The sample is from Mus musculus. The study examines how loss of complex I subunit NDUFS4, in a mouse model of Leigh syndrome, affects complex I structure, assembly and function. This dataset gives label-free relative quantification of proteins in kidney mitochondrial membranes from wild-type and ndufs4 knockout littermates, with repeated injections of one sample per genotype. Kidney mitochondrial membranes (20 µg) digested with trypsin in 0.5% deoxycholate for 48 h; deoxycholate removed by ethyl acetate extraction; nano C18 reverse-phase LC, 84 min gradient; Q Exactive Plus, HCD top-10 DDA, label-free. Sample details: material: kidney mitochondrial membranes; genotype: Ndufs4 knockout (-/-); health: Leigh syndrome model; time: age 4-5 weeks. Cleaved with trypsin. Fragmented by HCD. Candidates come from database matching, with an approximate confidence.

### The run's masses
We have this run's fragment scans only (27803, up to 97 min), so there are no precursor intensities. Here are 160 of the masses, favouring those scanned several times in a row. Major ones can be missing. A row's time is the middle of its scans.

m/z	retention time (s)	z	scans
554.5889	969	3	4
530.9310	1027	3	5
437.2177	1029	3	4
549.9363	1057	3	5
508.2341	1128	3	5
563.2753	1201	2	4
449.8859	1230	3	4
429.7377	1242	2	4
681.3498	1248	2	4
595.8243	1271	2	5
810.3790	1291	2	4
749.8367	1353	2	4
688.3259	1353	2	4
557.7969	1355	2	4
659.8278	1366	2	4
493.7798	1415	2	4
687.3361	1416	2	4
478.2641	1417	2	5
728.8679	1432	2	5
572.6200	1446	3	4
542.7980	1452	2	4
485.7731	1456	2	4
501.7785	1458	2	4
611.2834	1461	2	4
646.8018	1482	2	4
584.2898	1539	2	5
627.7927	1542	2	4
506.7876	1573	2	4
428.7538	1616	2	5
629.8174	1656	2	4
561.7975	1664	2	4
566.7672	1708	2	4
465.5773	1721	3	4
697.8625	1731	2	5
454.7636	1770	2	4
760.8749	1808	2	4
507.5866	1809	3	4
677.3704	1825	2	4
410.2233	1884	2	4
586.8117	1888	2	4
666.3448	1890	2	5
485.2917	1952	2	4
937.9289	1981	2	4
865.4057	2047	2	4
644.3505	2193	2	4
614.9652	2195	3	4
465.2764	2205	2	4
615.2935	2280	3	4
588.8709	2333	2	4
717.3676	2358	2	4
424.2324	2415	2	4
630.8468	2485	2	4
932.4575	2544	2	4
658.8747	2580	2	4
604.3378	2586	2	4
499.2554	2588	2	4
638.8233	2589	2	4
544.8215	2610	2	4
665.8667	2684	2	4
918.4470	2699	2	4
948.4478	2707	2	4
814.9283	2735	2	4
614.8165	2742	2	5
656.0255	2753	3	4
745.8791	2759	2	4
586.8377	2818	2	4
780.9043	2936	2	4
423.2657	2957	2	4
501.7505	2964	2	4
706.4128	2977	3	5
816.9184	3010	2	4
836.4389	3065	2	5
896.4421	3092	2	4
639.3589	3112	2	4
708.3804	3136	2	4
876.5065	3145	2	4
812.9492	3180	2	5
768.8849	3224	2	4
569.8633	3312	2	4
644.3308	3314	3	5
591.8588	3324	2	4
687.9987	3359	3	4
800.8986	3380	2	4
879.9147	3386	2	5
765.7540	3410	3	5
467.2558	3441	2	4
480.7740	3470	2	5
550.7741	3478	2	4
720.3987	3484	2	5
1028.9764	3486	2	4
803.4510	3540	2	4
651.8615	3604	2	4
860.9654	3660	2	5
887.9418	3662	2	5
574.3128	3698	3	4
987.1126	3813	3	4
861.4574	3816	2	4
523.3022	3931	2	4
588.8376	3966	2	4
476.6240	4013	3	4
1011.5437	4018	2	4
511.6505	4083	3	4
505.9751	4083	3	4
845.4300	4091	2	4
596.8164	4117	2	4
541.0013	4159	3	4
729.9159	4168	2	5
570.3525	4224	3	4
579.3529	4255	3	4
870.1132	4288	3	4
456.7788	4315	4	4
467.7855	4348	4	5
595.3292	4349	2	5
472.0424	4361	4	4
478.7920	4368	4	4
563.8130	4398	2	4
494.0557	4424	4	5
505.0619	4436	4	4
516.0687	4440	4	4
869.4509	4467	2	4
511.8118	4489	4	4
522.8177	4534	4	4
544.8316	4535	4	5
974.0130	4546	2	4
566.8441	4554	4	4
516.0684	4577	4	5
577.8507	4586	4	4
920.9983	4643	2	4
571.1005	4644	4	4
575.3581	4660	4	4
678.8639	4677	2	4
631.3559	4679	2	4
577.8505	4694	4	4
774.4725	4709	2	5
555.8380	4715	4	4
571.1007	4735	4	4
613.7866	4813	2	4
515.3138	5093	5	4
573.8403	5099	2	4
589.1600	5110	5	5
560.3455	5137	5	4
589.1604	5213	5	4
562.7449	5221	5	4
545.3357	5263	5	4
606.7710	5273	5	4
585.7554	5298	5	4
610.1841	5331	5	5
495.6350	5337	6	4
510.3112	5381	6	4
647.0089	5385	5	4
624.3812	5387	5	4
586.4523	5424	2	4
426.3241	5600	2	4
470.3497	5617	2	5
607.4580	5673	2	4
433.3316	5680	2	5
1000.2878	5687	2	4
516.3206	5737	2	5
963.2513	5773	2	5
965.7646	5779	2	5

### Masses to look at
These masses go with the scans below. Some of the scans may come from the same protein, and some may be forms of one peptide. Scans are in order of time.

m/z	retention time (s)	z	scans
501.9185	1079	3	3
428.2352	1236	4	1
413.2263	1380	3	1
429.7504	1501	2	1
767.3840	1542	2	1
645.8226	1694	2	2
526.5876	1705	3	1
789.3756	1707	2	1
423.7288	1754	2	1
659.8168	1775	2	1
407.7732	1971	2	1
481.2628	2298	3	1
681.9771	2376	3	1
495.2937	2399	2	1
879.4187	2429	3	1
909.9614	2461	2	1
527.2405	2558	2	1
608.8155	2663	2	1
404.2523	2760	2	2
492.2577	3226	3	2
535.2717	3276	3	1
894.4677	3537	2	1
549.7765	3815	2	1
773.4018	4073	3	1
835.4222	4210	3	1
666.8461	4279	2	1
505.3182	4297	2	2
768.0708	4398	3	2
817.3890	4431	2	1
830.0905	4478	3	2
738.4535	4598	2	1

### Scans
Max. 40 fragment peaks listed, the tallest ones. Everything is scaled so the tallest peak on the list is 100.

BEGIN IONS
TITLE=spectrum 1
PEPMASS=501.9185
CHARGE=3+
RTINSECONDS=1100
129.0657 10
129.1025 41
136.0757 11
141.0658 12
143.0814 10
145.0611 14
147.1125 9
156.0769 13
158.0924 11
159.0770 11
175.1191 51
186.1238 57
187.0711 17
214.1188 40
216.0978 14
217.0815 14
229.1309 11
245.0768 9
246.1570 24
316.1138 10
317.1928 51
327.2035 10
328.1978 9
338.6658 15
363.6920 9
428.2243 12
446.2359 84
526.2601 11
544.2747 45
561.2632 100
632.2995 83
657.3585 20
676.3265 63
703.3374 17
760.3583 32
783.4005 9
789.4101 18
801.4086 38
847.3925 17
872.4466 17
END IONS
What it could be:
1. KAQSELSGAADEAAR - 99%
Fragment annotation: 561.2632 y(5); 446.2359 y(4); 632.2995 y(6); 317.1928 y(3); 175.1191 y(1); 544.2747 b(5); 801.4086 b(8); 760.3583 y(8); 246.1570 y(2); 657.3585 b(6); 847.3925 y(9); 872.4466 b(9); 703.3374 y(7); 187.0711 int(AD); 216.0978 int(QS); 217.0815 int(SE); 145.0611 int(SG); 428.2243 y(4)-H2O; 229.1309 y(2)-NH3; 159.0770 int(AD-CO); 158.0924 y(1)-NH3; 526.2601 b(5)-H2O; 129.0657 int(GA); 316.1138 int(ADE); 143.0814 int(AA); 783.4005 b(8)-H2O; 245.0768 int(DE); 363.6920 b(7)-H2O²⁺; 328.1978 b(3)

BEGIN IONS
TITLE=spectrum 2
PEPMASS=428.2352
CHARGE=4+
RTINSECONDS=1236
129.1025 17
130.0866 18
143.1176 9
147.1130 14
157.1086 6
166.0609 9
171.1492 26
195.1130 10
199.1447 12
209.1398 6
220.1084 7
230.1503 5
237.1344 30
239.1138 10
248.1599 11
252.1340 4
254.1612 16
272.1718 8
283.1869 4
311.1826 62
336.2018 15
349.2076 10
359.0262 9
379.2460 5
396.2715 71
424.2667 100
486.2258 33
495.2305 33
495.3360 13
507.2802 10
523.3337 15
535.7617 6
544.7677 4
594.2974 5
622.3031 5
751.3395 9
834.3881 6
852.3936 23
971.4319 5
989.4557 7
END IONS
What it could be:
1. RPGLVVVHTEDGTTTK - 99%
Fragment annotation: 424.2667 b(4); 396.2715 a(4); 311.1826 b(3); 495.2305 y(9)²⁺; 486.2258 y(9)-H2O²⁺; 237.1344 b(2)-NH3; 171.1492 int(VV-CO); 852.3936 y(8); 130.0866 y(1)-NH3; 129.1025 y(1)-H2O; 254.1612 b(2); 336.2018 int(VVH); 523.3337 b(5); 147.1130 y(1); 199.1447 int(VV); 248.1599 y(2); 349.2076 y(3); 239.1138 int(HT); 507.2802 y(5); 751.3395 y(7); 989.4557 y(9); 535.7617 y(10)-H2O²⁺; 834.3881 y(8)-H2O; 622.3031 y(6); 230.1503 y(2)-H2O; 594.2974 y(11)²⁺; 971.4319 y(9)-H2O; 544.7677 y(10)²⁺; 283.1869 a(3)

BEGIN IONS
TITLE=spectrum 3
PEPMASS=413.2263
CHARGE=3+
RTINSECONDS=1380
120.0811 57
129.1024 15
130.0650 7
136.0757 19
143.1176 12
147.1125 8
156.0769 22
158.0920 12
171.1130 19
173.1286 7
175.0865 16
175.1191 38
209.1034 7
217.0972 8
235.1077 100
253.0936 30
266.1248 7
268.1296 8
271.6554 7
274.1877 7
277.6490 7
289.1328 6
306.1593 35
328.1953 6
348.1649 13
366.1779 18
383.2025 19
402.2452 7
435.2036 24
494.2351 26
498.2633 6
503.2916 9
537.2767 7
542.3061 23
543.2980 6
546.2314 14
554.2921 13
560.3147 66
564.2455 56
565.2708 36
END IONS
What it could be:
1. HDIQALGTQVR - 99%
Fragment annotation: 560.3147 y(5); 175.1191 y(1); 565.2708 b(5); 253.0936 b(2); 494.2351 b(4); 542.3061 y(5)-H2O; 366.1779 b(3); 348.1649 b(3)-H2O; 158.0920 y(1)-NH3; 503.2916 y(4); 537.2767 a(5); 402.2452 y(3); 274.1877 y(2); 271.6554 y(5)-H2O²⁺; 328.1953 y(6)-H2O²⁺

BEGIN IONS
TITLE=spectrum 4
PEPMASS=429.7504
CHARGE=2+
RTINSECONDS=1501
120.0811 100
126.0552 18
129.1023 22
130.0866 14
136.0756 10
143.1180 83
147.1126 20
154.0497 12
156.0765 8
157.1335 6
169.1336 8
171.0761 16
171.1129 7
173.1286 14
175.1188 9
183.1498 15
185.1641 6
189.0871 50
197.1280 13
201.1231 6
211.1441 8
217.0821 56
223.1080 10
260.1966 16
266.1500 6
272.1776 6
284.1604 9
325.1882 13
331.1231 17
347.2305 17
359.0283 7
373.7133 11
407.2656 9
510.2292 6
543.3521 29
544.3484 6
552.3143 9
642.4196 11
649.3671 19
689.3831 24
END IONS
What it could be:
1. SEVPVSLK - 98%
Fragment annotation: 217.0821 b(2); 189.0871 a(2); 543.3521 y(5); 129.1023 y(1)-H2O; 147.1126 y(1); 347.2305 y(3); 260.1966 y(2); 130.0866 y(1)-NH3; 642.4196 y(6); 284.1604 int(PVS); 272.1776 y(5)²⁺; 266.1500 int(PVS-H2O)

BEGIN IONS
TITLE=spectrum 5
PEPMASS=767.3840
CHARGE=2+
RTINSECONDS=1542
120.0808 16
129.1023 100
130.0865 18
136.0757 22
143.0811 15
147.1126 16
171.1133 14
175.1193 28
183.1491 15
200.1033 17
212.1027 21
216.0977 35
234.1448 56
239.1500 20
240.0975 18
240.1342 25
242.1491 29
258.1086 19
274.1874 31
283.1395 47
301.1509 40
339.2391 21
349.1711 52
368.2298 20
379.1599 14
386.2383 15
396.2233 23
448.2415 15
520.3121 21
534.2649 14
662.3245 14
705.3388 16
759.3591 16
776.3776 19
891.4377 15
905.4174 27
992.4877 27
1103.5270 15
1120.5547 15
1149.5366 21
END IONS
What it could be:
1. KQQMLENQMEVR - 90%
Fragment annotation: 274.1874 y(2); 175.1193 y(1); 905.4174 y(7); 240.1342 b(2)-NH3; 1149.5366 y(9); 239.1500 b(2)-H2O; 776.3776 y(6); 759.3591 y(6)-NH3; 534.2649 y(4); 662.3245 y(5)

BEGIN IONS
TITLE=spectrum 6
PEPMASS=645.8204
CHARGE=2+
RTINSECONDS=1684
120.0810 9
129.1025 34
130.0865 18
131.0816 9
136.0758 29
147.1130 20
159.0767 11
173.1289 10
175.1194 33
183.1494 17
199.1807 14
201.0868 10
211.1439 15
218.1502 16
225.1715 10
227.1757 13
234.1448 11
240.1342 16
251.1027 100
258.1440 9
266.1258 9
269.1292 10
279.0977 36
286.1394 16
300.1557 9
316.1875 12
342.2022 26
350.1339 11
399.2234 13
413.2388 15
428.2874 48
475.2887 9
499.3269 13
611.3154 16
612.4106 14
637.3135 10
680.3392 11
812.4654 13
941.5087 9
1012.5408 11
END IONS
What it could be:
1. DYAETVHQLSK - 99%
Fragment annotation: 251.1027 a(2); 279.0977 b(2); 129.1025 y(1)-H2O; 136.0758 imm. Y; 147.1130 y(1); 130.0865 y(1)-NH3; 812.4654 y(7); 234.1448 y(2); 350.1339 b(3); 1012.5408 y(9); 637.3135 parent-NH3²⁺; 475.2887 y(4); 941.5087 y(8)

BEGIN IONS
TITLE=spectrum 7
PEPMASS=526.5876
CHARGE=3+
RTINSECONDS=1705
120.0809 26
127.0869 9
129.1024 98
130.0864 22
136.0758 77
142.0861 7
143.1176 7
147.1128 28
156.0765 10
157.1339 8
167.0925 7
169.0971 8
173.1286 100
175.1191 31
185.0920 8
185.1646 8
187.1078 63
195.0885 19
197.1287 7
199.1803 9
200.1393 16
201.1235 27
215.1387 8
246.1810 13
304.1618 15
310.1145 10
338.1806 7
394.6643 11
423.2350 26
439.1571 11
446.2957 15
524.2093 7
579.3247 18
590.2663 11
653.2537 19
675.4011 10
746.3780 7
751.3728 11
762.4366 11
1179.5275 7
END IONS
What it could be:
1. DVGHDEYSTQSLVK - 99%
Fragment annotation: 129.1024 y(1)-H2O; 136.0758 imm. Y; 187.1078 a(2); 147.1128 y(1); 130.0864 y(1)-NH3; 653.2537 b(6); 446.2957 y(4); 246.1810 y(2); 762.4366 y(7); 439.1571 int(GHDE); 310.1145 int(GHD); 675.4011 y(6); 215.1387 y(4)-NH3²⁺; 524.2093 b(5)

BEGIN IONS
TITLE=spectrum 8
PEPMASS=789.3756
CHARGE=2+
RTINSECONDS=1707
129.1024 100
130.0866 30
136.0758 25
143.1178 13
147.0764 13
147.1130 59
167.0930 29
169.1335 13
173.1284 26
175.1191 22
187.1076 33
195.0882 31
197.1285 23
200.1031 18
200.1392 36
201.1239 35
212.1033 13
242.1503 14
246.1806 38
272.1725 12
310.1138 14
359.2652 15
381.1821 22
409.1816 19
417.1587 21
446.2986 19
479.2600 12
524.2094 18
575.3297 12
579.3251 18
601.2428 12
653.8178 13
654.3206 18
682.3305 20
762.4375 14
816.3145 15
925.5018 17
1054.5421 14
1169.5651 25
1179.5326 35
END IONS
The same neutral mass as scan 7, in a different charge state and at about the same time. Shared peaks include that scan's b(5), y(1), y(2), y(4) and y(7).
What it could be:
1. DVGHDEYSTQSLVK - 99%
Fragment annotation: 129.1024 y(1)-H2O; 147.1130 y(1); 246.1806 y(2); 201.1239 int(SL); 187.1076 a(2); 195.0882 int(GH); 130.0866 y(1)-NH3; 167.0930 int(GH-CO); 173.1284 int(SL-CO); 1169.5651 y(10); 136.0758 imm. Y; 682.3305 y(12)²⁺; 409.1816 b(4); 446.2986 y(4); 524.2094 b(5); 654.3206 y(11)²⁺+i; 925.5018 y(8); 816.3145 b(7); 359.2652 y(3); 762.4375 y(7); 310.1138 int(GHD); 1054.5421 y(9); 653.8178 y(11)²⁺; 601.2428 b(11)-H2O²⁺

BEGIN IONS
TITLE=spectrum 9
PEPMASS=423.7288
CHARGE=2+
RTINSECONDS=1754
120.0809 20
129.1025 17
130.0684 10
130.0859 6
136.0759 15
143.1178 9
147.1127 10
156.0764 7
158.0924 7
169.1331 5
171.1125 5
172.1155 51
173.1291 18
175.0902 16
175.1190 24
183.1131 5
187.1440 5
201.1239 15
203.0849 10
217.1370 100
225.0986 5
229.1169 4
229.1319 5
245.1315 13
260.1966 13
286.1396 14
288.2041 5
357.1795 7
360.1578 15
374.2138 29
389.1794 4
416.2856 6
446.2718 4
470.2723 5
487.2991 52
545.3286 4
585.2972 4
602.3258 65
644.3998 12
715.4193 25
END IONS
What it could be:
1. MLDLGAAR - 99%
Fragment annotation: 217.1370 a(2); 602.3258 y(6); 487.2991 y(5); 374.2138 y(4); 175.1190 y(1); 360.1578 b(3); 201.1239 int(LD-CO); 286.1396 int(DLG); 245.1315 b(2); 143.1178 int(LG-CO); 357.1795 int(DLGA); 158.0924 y(1)-NH3; 171.1125 int(LG); 470.2723 y(5)-NH3; 229.1319 y(2)-NH3; 585.2972 y(6)-NH3; 229.1169 int(LD)

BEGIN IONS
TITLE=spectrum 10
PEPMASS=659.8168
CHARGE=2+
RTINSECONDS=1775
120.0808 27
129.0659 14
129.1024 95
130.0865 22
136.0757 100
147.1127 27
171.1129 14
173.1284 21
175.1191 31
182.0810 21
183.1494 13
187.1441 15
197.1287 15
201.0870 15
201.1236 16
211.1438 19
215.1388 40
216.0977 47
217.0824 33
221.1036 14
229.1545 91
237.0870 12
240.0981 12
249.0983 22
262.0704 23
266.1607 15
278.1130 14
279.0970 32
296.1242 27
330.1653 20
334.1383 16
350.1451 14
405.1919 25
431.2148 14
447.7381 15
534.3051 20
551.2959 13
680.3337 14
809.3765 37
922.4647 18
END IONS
What it could be:
1. HKDVAEEITNY - 99%
Fragment annotation: 136.0757 imm. Y; 809.3765 b(7); 279.0970 y(2)-NH3; 296.1242 y(2); 405.1919 b(7)²⁺; 182.0810 y(1); 922.4647 b(8); 266.1607 b(2); 278.1130 y(2)-H2O; 680.3337 b(6); 551.2959 b(5)

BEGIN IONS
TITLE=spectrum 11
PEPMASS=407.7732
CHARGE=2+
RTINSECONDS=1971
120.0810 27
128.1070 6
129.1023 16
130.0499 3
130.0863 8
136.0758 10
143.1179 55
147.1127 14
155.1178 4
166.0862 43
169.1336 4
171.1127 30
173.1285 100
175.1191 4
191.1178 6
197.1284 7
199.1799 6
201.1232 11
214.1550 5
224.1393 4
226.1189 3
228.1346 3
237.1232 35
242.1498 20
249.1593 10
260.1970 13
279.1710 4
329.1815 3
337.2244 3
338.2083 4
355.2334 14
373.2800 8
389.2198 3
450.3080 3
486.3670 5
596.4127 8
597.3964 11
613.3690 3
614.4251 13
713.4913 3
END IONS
What it could be:
1. TVQLLIK - 99%
Fragment annotation: 173.1285 a(2); 129.1023 y(1)-H2O; 355.2334 int(QLL); 147.1127 y(1); 614.4251 y(5); 260.1970 y(2); 201.1232 b(2); 597.3964 y(5)-NH3; 130.0863 y(1)-NH3; 373.2800 y(3); 486.3670 y(4); 713.4913 y(6); 329.1815 b(3)

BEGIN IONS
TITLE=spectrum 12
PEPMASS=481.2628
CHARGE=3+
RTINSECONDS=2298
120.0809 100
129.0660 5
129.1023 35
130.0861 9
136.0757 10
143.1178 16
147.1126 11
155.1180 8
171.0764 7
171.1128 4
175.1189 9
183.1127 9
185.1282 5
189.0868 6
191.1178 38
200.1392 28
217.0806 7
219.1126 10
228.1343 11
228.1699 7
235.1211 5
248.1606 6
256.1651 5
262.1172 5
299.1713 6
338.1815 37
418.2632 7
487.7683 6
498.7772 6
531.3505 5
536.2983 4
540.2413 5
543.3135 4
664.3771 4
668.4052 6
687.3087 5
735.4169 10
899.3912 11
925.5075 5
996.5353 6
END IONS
What it could be:
1. AFNLAEQHLGLTK - 99%
Fragment annotation: 120.0809 imm. F; 191.1178 a(2); 129.1023 y(1)-H2O; 200.1392 int(NL-CO); 143.1178 int(LG-CO); 228.1343 int(NL); 147.1126 y(1); 219.1126 b(2); 130.0861 y(1)-NH3; 418.2632 y(4); 248.1606 y(2); 996.5353 y(9); 498.7772 y(9)²⁺; 668.4052 y(6); 299.1713 int(NLA); 262.1172 int(FN); 925.5075 y(8); 185.1282 int(LA); 531.3505 y(5); 171.1128 int(LG)

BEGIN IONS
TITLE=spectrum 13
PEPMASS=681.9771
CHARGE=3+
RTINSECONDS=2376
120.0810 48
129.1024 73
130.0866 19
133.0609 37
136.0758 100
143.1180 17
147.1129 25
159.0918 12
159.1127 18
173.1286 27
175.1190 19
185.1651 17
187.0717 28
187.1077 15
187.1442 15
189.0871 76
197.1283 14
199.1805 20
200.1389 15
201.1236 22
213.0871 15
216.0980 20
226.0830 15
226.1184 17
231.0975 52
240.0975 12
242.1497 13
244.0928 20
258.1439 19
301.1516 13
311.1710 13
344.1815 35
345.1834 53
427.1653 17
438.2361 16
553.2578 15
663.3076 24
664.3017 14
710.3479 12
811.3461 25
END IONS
What it could be:
1. ENIKNEIDNYEEDYQK - 90%
Fragment annotation: 136.0758 imm. Y; 129.1024 y(1)-H2O; 811.3461 y(6); 147.1129 y(1); 216.0980 a(2); 244.0928 b(2); 130.0866 y(1)-NH3; 258.1439 y(2)-NH3; 438.2361 y(3); 553.2578 y(4); 226.0830 b(2)-H2O; 710.3479 b(6)-H2O

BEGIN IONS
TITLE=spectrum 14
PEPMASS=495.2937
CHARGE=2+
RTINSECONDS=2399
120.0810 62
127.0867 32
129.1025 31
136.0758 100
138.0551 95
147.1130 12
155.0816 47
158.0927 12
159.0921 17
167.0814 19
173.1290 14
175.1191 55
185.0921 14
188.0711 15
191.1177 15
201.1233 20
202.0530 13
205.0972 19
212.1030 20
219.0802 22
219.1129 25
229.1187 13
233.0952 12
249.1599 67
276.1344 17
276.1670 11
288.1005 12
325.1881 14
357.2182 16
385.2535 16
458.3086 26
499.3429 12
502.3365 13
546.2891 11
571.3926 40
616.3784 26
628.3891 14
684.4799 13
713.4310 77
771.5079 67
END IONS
What it could be:
1. AM(+15.99)SIIALVR - 99%
Fragment annotation: 771.5079 y(7); 175.1191 y(1); 155.0816 b(2)-CH4SO; 571.3926 y(5); 458.3086 y(4); 219.0802 b(2); 684.4799 y(6); 288.1005 b(3)-H2O; 158.0927 y(1)-NH3

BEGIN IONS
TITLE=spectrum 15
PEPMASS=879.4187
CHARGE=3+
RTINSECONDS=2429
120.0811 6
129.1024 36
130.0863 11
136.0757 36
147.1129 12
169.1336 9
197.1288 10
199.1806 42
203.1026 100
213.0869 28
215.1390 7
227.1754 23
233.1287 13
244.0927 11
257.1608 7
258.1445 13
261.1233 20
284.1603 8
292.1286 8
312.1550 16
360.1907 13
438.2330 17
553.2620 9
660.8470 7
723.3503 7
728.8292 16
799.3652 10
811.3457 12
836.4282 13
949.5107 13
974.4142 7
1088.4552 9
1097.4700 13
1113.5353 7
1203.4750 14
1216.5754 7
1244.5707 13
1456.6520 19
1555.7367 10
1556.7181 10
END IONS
Against scan 13, this peptide measures about 592.32 Da heavier. Shared peaks include that scan's y(1), y(3), y(4) and y(6). Shifted by that mass: that scan's b(2) to 836.4282 (b(7) here).
What it could be:
1. LLTQHENIKNEIDNYEEDYQK - 99%
Fragment annotation: 199.1806 a(2); 136.0757 imm. Y; 129.1024 y(1)-H2O; 227.1754 b(2); 438.2330 y(3); 1203.4750 y(9); 949.5107 b(8); 836.4282 b(7); 258.1445 y(2)-NH3; 147.1129 y(1); 811.3457 y(6); 130.0863 y(1)-NH3; 1088.4552 y(8); 553.2620 y(4); 974.4142 y(7); 257.1608 y(2)-H2O; 660.8470 b(11)²⁺

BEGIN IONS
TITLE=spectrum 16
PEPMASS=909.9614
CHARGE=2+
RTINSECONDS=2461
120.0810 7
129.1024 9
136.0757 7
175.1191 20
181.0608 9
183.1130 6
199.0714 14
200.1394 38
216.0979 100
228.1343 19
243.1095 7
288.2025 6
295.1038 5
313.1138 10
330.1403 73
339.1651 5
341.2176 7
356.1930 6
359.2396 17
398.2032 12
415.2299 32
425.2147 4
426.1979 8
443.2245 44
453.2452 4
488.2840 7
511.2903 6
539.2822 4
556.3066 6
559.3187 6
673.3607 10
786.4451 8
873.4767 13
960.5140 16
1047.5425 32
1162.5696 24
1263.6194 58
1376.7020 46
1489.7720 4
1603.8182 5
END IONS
What it could be:
1. SQNIITDSSSLNAEAIR - 99%
Fragment annotation: 216.0979 b(2); 330.1403 b(3); 1263.6194 y(12); 1376.7020 y(13); 443.2245 b(4); 200.1394 int(NI-CO); 1047.5425 y(10); 415.2299 a(4); 1162.5696 y(11); 175.1191 y(1); 228.1343 int(NI); 359.2396 y(3); 960.5140 y(9); 199.0714 b(2)-NH3; 873.4767 y(8); 313.1138 b(3)-NH3; 673.3607 y(6); 426.1979 b(4)-NH3; 786.4451 y(7); 341.2176 int(NII); 243.1095 int(QN); 488.2840 y(4); 356.1930 int(QNI); 288.2025 y(2); 556.3066 b(5); 559.3187 y(5); 1603.8182 y(15); 1489.7720 y(14); 425.2147 b(4)-H2O; 539.2822 b(5)-NH3

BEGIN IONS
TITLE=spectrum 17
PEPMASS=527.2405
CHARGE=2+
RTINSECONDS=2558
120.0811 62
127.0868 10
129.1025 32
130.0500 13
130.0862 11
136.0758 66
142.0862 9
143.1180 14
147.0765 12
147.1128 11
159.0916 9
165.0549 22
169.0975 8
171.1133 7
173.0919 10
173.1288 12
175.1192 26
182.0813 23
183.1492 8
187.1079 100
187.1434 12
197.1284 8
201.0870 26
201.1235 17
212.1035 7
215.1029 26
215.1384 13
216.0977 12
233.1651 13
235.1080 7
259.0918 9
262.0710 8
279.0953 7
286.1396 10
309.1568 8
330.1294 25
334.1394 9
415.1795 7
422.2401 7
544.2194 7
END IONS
Compared with scan 10, this peptide measures about 265.15 Da lighter. The peaks in common include scan 10's y(1). Shifted by that mass: that scan's b(5) to 286.1396 (b(3) here), b(6) to 415.1795 (b(4) here), b(7) to 544.2194 (b(5) here).
What it could be:
1. DVAEEITNY - 75%
Fragment annotation: 187.1079 a(2); 136.0758 imm. Y; 215.1029 b(2); 330.1294 int(AEE); 182.0813 y(1); 286.1396 b(3); 279.0953 y(2)-NH3; 415.1795 b(4); 544.2194 b(5)

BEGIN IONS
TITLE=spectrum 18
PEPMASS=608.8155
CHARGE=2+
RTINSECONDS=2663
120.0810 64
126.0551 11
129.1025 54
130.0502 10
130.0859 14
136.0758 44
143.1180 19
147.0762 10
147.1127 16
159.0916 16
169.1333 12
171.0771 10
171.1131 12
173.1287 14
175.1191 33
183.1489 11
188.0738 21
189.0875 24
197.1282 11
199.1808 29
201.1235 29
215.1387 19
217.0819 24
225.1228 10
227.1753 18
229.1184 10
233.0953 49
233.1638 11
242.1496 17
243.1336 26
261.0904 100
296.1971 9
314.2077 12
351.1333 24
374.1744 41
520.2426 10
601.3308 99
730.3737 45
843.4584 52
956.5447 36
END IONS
What it could be:
1. MELLEPLSER - 99%
Fragment annotation: 261.0904 b(2); 601.3308 y(5); 843.4584 y(7); 233.0953 a(2); 730.3737 y(6); 374.1744 b(3); 956.5447 y(8); 175.1191 y(1); 201.1235 int(LS); 199.1808 int(LL-CO); 243.1336 int(EL); 217.0819 int(SE); 189.0875 int(SE-CO); 215.1387 int(EL-CO); 227.1753 int(LL); 173.1287 int(LS-CO); 225.1228 int(EL-H2O)

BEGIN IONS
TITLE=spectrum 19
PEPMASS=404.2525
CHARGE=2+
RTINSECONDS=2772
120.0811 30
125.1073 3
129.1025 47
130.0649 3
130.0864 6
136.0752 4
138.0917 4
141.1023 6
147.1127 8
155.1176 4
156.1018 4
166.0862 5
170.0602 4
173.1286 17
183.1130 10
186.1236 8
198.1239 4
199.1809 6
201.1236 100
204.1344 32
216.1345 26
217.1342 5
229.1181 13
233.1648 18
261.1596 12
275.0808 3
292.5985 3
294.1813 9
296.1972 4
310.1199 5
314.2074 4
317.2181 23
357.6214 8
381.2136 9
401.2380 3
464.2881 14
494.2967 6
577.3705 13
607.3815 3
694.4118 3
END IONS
What it could be:
1. LSLLYAK - 98%
Fragment annotation: 201.1236 b(2); 129.1025 y(1)-H2O; 173.1286 a(2); 183.1130 b(2)-H2O; 381.2136 y(3); 147.1127 y(1); 494.2967 y(4); 130.0864 y(1)-NH3; 314.2074 b(3); 296.1972 b(3)-H2O; 136.0752 imm. Y; 694.4118 y(6); 607.3815 y(5)

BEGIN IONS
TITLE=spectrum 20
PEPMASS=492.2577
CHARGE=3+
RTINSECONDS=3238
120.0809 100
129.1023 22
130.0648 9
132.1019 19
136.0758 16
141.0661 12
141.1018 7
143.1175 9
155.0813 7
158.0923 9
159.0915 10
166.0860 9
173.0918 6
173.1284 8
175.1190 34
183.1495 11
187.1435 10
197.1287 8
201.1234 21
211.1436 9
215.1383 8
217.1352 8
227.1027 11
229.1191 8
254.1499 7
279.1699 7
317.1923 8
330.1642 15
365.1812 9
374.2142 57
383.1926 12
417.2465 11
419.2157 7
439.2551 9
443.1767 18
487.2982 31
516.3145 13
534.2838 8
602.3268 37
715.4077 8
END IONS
Compared with scan 9, the neutral mass is about 628.31 Da heavier. Shared peaks include scan 9's y(1), y(4), y(5) and y(6).
What it could be:
1. EAVTLDMLDLGAAR - 90%
Fragment annotation: 374.2142 y(4); 602.3268 y(6); 175.1190 y(1); 487.2982 y(5); 330.1642 int(TLD); 383.1926 b(4)-H2O; 158.0923 y(1)-NH3; 317.1923 y(3); 715.4077 y(7); 173.0918 a(2)

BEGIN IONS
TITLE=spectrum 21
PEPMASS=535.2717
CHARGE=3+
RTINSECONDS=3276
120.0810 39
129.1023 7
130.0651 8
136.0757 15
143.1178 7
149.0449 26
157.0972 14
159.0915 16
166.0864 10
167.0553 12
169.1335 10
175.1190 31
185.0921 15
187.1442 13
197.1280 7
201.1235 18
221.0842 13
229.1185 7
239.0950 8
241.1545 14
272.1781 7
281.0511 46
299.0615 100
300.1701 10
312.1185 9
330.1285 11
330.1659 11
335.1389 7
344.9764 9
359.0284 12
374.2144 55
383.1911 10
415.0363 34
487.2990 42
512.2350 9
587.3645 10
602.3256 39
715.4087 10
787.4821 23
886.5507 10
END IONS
Against scan 20, the neutral mass is about 129.04 Da heavier. Shared peaks include scan 20's y(1), y(4), y(5), y(6) and y(7).
What it could be:
1. EEAVTLDMLDLGAAR - 90%
Fragment annotation: 374.2144 y(4); 487.2990 y(5); 602.3256 y(6); 175.1190 y(1); 330.1285 b(3); 330.1659 int(TLD); 300.1701 y(3)-NH3; 715.4087 y(7); 512.2350 b(5)-H2O; 312.1185 b(3)-H2O

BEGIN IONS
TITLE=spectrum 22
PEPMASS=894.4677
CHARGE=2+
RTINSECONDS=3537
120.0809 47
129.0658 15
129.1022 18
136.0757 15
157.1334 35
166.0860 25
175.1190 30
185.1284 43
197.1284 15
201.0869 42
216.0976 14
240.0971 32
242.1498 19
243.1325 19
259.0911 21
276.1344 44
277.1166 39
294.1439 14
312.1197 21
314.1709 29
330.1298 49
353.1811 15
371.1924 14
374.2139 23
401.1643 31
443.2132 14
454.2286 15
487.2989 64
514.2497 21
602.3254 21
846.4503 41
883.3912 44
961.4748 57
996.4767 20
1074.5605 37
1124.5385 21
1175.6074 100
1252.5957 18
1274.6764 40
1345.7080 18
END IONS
Against scan 21, this peptide measures about 184.13 Da heavier. Shared peaks include scan 21's y(1), y(4), y(5) and y(6). Moved by the same mass: that scan's b(3) to 514.2497 (b(5) here).
What it could be:
1. LAEEAVTLDMLDLGAAR - 99%
Fragment annotation: 1175.6074 y(11); 487.2989 y(5); 961.4748 y(9); 330.1298 int(AEE); 185.1284 b(2); 201.0869 int(AE); 846.4503 y(8); 1274.6764 y(12); 1074.5605 y(10); 157.1334 a(2); 401.1643 int(AEEA); 175.1190 y(1); 314.1709 b(3); 374.2139 y(4); 259.0911 int(EE); 602.3254 y(6); 514.2497 b(5); 312.1197 int(AEE-H2O); 242.1498 int(LGA); 1345.7080 y(13); 129.0658 int(GA); 443.2132 b(4)

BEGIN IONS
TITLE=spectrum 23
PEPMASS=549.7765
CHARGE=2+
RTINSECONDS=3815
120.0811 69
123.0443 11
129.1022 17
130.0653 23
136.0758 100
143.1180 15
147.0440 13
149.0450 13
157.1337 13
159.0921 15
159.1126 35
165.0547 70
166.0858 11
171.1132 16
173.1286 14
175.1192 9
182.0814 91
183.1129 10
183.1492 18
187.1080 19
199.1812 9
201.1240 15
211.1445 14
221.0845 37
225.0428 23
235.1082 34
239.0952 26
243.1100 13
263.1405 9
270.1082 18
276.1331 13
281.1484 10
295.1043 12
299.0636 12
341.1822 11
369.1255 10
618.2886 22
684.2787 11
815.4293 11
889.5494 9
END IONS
What it could be:
1. DFQNLLSVY - 65%
Fragment annotation: 136.0758 imm. Y; 182.0814 y(1); 120.0811 imm. F; 235.1082 a(2); 618.2886 b(5); 281.1484 y(2); 263.1405 y(2)-H2O

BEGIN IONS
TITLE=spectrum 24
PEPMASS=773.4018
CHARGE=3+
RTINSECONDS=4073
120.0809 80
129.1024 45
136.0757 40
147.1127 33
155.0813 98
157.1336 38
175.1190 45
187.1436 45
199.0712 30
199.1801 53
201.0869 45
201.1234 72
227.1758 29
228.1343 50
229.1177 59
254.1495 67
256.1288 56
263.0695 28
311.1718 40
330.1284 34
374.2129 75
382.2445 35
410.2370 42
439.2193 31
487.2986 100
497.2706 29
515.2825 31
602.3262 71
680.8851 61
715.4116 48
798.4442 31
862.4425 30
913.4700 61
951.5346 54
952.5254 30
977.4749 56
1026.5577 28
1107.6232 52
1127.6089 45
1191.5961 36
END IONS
Relative to scan 22, this peptide measures about 530.26 Da heavier. Shared peaks include that scan's y(1), y(4), y(5) and y(6).
What it could be:
1. SSVQLLAEEAVTLDM(+15.99)LDLGAAR - 90%
Fragment annotation: 487.2986 y(5); 374.2129 y(4); 602.3262 y(6); 913.4700 y(9)-CH4SO; 256.1288 b(3)-H2O; 977.4749 y(9); 715.4116 y(7); 1127.6089 b(11); 175.1190 y(1); 1191.5961 y(11); 330.1284 int(AEE); 798.4442 y(8)-CH4SO; 515.2825 b(5); 862.4425 y(8); 497.2706 b(5)-H2O; 1026.5577 y(10)-CH4SO

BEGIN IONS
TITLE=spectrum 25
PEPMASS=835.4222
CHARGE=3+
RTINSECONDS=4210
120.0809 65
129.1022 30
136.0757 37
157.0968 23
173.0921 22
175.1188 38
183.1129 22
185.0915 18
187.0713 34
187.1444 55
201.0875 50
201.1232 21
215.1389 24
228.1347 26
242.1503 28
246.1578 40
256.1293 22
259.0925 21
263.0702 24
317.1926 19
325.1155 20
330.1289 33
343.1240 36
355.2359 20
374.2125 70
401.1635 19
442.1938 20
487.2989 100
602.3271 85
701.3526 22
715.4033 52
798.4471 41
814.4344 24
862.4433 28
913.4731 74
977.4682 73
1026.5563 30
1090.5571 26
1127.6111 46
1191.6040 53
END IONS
Compared with scan 24, the neutral mass is about 186.06 Da heavier. Recurring here: scan 24's y(1), y(4), y(5), y(6), y(7), y(8), y(9) and y(11). Shifted by that mass: scan 24's b(5) to 701.3526 (b(7) here).
What it could be:
1. ADSSVQLLAEEAVTLDM(+15.99)LDLGAAR - 99%
Fragment annotation: 487.2989 y(5); 602.3271 y(6); 913.4731 y(9)-CH4SO; 977.4682 y(9); 374.2125 y(4); 187.1444 int(TL-CO); 1191.6040 y(11); 715.4033 y(7); 201.0875 int(AE); 1127.6111 y(11)-CH4SO; 798.4471 y(8)-CH4SO; 246.1578 y(2); 175.1188 y(1); 343.1240 b(4)-H2O; 187.0713 b(2); 330.1289 int(AEE); 1026.5563 y(10)-CH4SO; 862.4433 y(8); 242.1503 int(QL); 1090.5571 y(10); 228.1347 int(VQ); 215.1389 int(TL); 814.4344 b(8); 263.0702 int(DM(+15.99)); 701.3526 b(7); 173.0921 int(AE-CO); 183.1129 int(VT-H2O); 259.0925 int(EE); 201.1232 int(VT); 442.1938 b(5)-H2O; 355.2359 int(QLL); 317.1926 y(3); 401.1635 int(AEEA)

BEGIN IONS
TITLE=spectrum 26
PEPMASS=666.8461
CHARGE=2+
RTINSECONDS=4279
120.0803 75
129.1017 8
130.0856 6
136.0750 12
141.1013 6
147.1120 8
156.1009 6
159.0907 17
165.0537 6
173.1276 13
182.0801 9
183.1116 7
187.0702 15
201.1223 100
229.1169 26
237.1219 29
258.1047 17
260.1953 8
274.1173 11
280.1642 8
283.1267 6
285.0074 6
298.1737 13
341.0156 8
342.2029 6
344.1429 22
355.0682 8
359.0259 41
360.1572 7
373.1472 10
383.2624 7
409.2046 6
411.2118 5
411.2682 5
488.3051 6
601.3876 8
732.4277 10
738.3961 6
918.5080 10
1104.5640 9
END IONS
What it could be:
1. DIDAWMLDILK - 99%
Fragment annotation: 201.1223 a(2); 229.1169 b(2); 344.1429 b(3); 159.0907 imm. W; 373.1472 int(DAW); 918.5080 y(7); 732.4277 y(6); 1104.5640 y(9); 147.1120 y(1); 129.1017 y(1)-H2O; 601.3876 y(5); 260.1953 y(2); 360.1572 int(MLD); 488.3051 y(4); 342.2029 int(LDI); 130.0856 y(1)-NH3

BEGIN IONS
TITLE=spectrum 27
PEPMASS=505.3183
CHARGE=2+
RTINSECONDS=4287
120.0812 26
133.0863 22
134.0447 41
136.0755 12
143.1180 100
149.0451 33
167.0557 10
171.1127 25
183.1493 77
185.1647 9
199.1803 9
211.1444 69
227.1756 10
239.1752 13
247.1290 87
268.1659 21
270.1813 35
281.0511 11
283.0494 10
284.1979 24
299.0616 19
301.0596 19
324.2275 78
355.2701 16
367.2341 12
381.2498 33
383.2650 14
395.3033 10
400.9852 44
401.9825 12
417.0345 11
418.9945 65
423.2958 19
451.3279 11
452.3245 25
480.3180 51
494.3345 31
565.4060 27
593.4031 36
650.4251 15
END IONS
What it could be:
1. GIPILVGLLD - 99%
Fragment annotation: 143.1180 a(2); 247.1290 y(2); 324.2275 int(IPI); 480.3180 int(PILVG); 134.0447 y(1); 593.4031 b(6); 270.1813 int(LVG); 381.2498 b(4); 494.3345 b(5); 565.4060 a(6); 171.1127 b(2); 284.1979 int(GLL); 268.1659 b(3); 423.2958 int(PILV); 650.4251 b(7); 383.2650 int(ILVG)

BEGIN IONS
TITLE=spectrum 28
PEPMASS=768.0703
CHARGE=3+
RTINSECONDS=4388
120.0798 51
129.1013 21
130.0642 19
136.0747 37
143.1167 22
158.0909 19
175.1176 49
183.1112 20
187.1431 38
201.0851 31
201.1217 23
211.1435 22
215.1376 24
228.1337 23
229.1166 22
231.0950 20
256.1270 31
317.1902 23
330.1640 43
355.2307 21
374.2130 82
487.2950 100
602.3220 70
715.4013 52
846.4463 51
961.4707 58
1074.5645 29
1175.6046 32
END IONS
Against scan 24, the neutral mass is about 15.99 Da lighter. The peaks in common include that scan's y(1), y(4), y(5), y(6) and y(7). Shifted by that mass: that scan's y(8) to 846.4463, y(9) to 961.4707, y(11) to 1175.6046.
What it could be:
1. SSVQLLAEEAVTLDMLDLGAAR - 90%
Fragment annotation: 487.2950 y(5); 374.2130 y(4); 602.3220 y(6); 961.4707 y(9); 715.4013 y(7); 846.4463 y(8); 175.1176 y(1); 330.1640 int(TLD); 187.1431 int(TL-CO); 1175.6046 y(11); 201.0851 int(AE); 256.1270 b(3)-H2O; 1074.5645 y(10); 215.1376 int(TL); 228.1337 int(VQ); 201.1217 int(VT); 317.1902 y(3); 229.1166 int(LD); 355.2307 int(QLL); 183.1112 int(VT-H2O); 158.0909 y(1)-NH3

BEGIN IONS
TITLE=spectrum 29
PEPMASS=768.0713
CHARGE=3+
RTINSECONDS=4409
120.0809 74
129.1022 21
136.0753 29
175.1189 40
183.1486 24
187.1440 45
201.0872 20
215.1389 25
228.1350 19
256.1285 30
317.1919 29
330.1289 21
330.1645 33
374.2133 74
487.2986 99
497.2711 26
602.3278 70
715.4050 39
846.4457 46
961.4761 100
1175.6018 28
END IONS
The same precursor as scan 28 and at about the same time. The peaks in common include that scan's y(3), y(4), y(5), y(6), y(7), y(8), y(9) and y(11).
What it could be:
1. SSVQLLAEEAVTLDMLDLGAAR - 90%
Fragment annotation: 961.4761 y(9); 487.2986 y(5); 374.2133 y(4); 602.3278 y(6); 846.4457 y(8); 187.1440 int(TL-CO); 175.1189 y(1); 715.4050 y(7); 330.1645 int(TLD); 256.1285 b(3)-H2O; 317.1919 y(3); 1175.6018 y(11); 497.2711 b(5)-H2O; 215.1389 int(TL); 330.1289 int(AEE); 201.0872 int(AE); 228.1350 int(VQ)

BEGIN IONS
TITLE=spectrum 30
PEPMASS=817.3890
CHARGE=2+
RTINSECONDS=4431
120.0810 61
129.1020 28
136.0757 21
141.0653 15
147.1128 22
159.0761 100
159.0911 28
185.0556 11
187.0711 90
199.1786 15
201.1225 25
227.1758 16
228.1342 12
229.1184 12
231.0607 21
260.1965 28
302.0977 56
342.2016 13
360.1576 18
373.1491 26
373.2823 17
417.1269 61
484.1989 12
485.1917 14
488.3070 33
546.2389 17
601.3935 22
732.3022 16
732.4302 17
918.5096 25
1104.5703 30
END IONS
Against scan 26, the neutral mass is about 301.09 Da heavier. Shared peaks include scan 26's y(1), y(2), y(4), y(5), y(6), y(7) and y(9).
What it could be:
1. DADDIDAWMLDILK - 99%
Fragment annotation: 159.0761 a(2); 187.0711 b(2); 417.1269 b(4); 302.0977 b(3); 488.3070 y(4); 1104.5703 y(9); 159.0911 imm. W; 260.1965 y(2); 129.1020 y(1)-H2O; 373.1491 int(DAW); 201.1225 int(DI-CO); 918.5096 y(7); 601.3935 y(5); 147.1128 y(1); 231.0607 int(DD); 360.1576 int(MLD); 373.2823 y(3); 732.4302 y(6); 546.2389 int(WMLD); 227.1758 int(IL); 199.1786 int(IL-CO); 342.2016 int(LDI); 229.1184 int(DI)

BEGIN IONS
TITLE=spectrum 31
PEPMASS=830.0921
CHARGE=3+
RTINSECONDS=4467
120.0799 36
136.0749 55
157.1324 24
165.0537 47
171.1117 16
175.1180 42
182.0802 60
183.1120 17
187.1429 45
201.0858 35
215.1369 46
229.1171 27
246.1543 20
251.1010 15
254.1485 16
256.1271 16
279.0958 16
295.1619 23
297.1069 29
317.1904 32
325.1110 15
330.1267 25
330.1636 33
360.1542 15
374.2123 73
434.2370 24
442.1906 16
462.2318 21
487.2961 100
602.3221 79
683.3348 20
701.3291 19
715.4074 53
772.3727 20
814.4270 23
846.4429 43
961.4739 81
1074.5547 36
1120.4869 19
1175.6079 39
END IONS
Relative to scan 25, the neutral mass is about 15.99 Da lighter. Shared peaks include that scan's b(8), y(1), y(2), y(3), y(4), y(5), y(6) and y(7). Shifted by that mass: that scan's y(8) to 846.4429, y(9) to 961.4739, y(10) to 1074.5547, y(11) to 1175.6079.
What it could be:
1. ADSSVQLLAEEAVTLDMLDLGAAR - 99%
Fragment annotation: 487.2961 y(5); 961.4739 y(9); 602.3221 y(6); 374.2123 y(4); 715.4074 y(7); 215.1369 int(TL); 187.1429 int(TL-CO); 846.4429 y(8); 175.1180 y(1); 1175.6079 y(11); 1074.5547 y(10); 201.0858 int(AE); 330.1636 int(TLD); 317.1904 y(3); 229.1171 int(LD); 330.1267 int(AEE); 814.4270 b(8); 683.3348 b(7)-H2O; 246.1543 y(2); 442.1906 b(5)-H2O; 171.1117 int(AV); 360.1542 int(LDM)

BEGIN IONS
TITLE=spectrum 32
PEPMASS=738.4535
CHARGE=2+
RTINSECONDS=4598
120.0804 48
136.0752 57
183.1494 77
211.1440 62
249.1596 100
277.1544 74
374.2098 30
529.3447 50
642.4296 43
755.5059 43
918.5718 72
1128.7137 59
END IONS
What it could be:
1. IYAPLYLIAAVLR - 99%
Fragment annotation: 249.1596 a(2); 183.1494 int(PL-CO); 277.1544 b(2); 918.5718 y(8); 211.1440 int(PL); 1128.7137 y(10); 136.0752 imm. Y; 529.3447 y(5); 642.4296 y(6); 755.5059 y(7); 374.2098 int(PLY)

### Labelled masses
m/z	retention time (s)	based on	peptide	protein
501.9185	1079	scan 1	KAQSELSGAADEAAR	Atp5f1d
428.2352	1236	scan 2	RPGLVVVHTEDGTTTK	Atp5f1d
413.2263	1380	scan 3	HDIQALGTQVR	Sptbn1
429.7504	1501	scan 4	SEVPVSLK	Sptbn1
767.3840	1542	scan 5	KQQMLENQMEVR	Sptbn1
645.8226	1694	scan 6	DYAETVHQLSK	Sptbn1
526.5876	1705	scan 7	DVGHDEYSTQSLVK	Sptbn1
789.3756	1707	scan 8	DVGHDEYSTQSLVK	Sptbn1
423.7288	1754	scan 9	MLDLGAAR	Atp5f1d
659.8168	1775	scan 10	HKDVAEEITNY	Sptbn1
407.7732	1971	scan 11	TVQLLIK	Sptbn1 (or a close relative)
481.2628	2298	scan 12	AFNLAEQHLGLTK	Sptbn1
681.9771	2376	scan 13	ENIKNEIDNYEEDYQK	Sptbn1
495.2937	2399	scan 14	AM(+15.99)SIIALVR	Tmem135
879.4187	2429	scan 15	LLTQHENIKNEIDNYEEDYQK	Sptbn1
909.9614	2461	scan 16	SQNIITDSSSLNAEAIR	Sptbn1
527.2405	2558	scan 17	DVAEEITNY (uncertain)	Sptbn1, if the peptide is right
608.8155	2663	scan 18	MELLEPLSER	Sptbn1
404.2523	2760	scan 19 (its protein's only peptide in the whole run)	LSLLYAK	Prkdc (rests on one peptide)
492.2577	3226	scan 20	EAVTLDMLDLGAAR	Atp5f1d
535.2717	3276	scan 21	EEAVTLDMLDLGAAR	Atp5f1d
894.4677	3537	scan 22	LAEEAVTLDMLDLGAAR	Atp5f1d
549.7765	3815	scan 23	DFQNLLSVY (uncertain)	Pitrm1, if the peptide is right
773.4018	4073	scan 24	SSVQLLAEEAVTLDM(+15.99)LDLGAAR	Atp5f1d
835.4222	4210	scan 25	ADSSVQLLAEEAVTLDM(+15.99)LDLGAAR	Atp5f1d
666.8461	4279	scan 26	DIDAWMLDILK	Sptbn1
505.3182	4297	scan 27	GIPILVGLLD	Ctnnd1
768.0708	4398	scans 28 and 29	SSVQLLAEEAVTLDMLDLGAAR	Atp5f1d
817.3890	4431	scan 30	DADDIDAWMLDILK	Sptbn1
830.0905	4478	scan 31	ADSSVQLLAEEAVTLDMLDLGAAR	Atp5f1d
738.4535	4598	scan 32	IYAPLYLIAAVLR	Tmem135

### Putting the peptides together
- Scans 1, 2, 9, 20, 21, 22, 24, 25, 28, 29 and 31: 8 peptides of ATP synthase F(1) complex subunit delta, mitochondrial (Atp5f1d, Q9D3D9). These scans cover residues 81-96, 108-131 and 136-150 of its 168 residues.
- Scans 3, 4, 5, 6, 7, 8, 10, 11, 12, 13, 15, 16, 18, 26 and 30: 14 peptides of Spectrin beta chain, non-erythrocytic 1 (Sptbn1, Q62261). These scans cover residues 237-249, 752-765, 771-784, 786-796, 1100-1120, 1421-1432, 1468-1477, 1519-1525, 1548-1564, 1643-1653, 1851-1861 and 2250-2257 of its 2363 residues. 1 of the peptides could also come from a close relative. Scan 17 may belong here too.
- Scans 14 and 32: 2 peptides of Transmembrane protein 135 (Tmem135, Q9CYV5). These scans cover residues 41-53 and 219-227 of its 458 residues.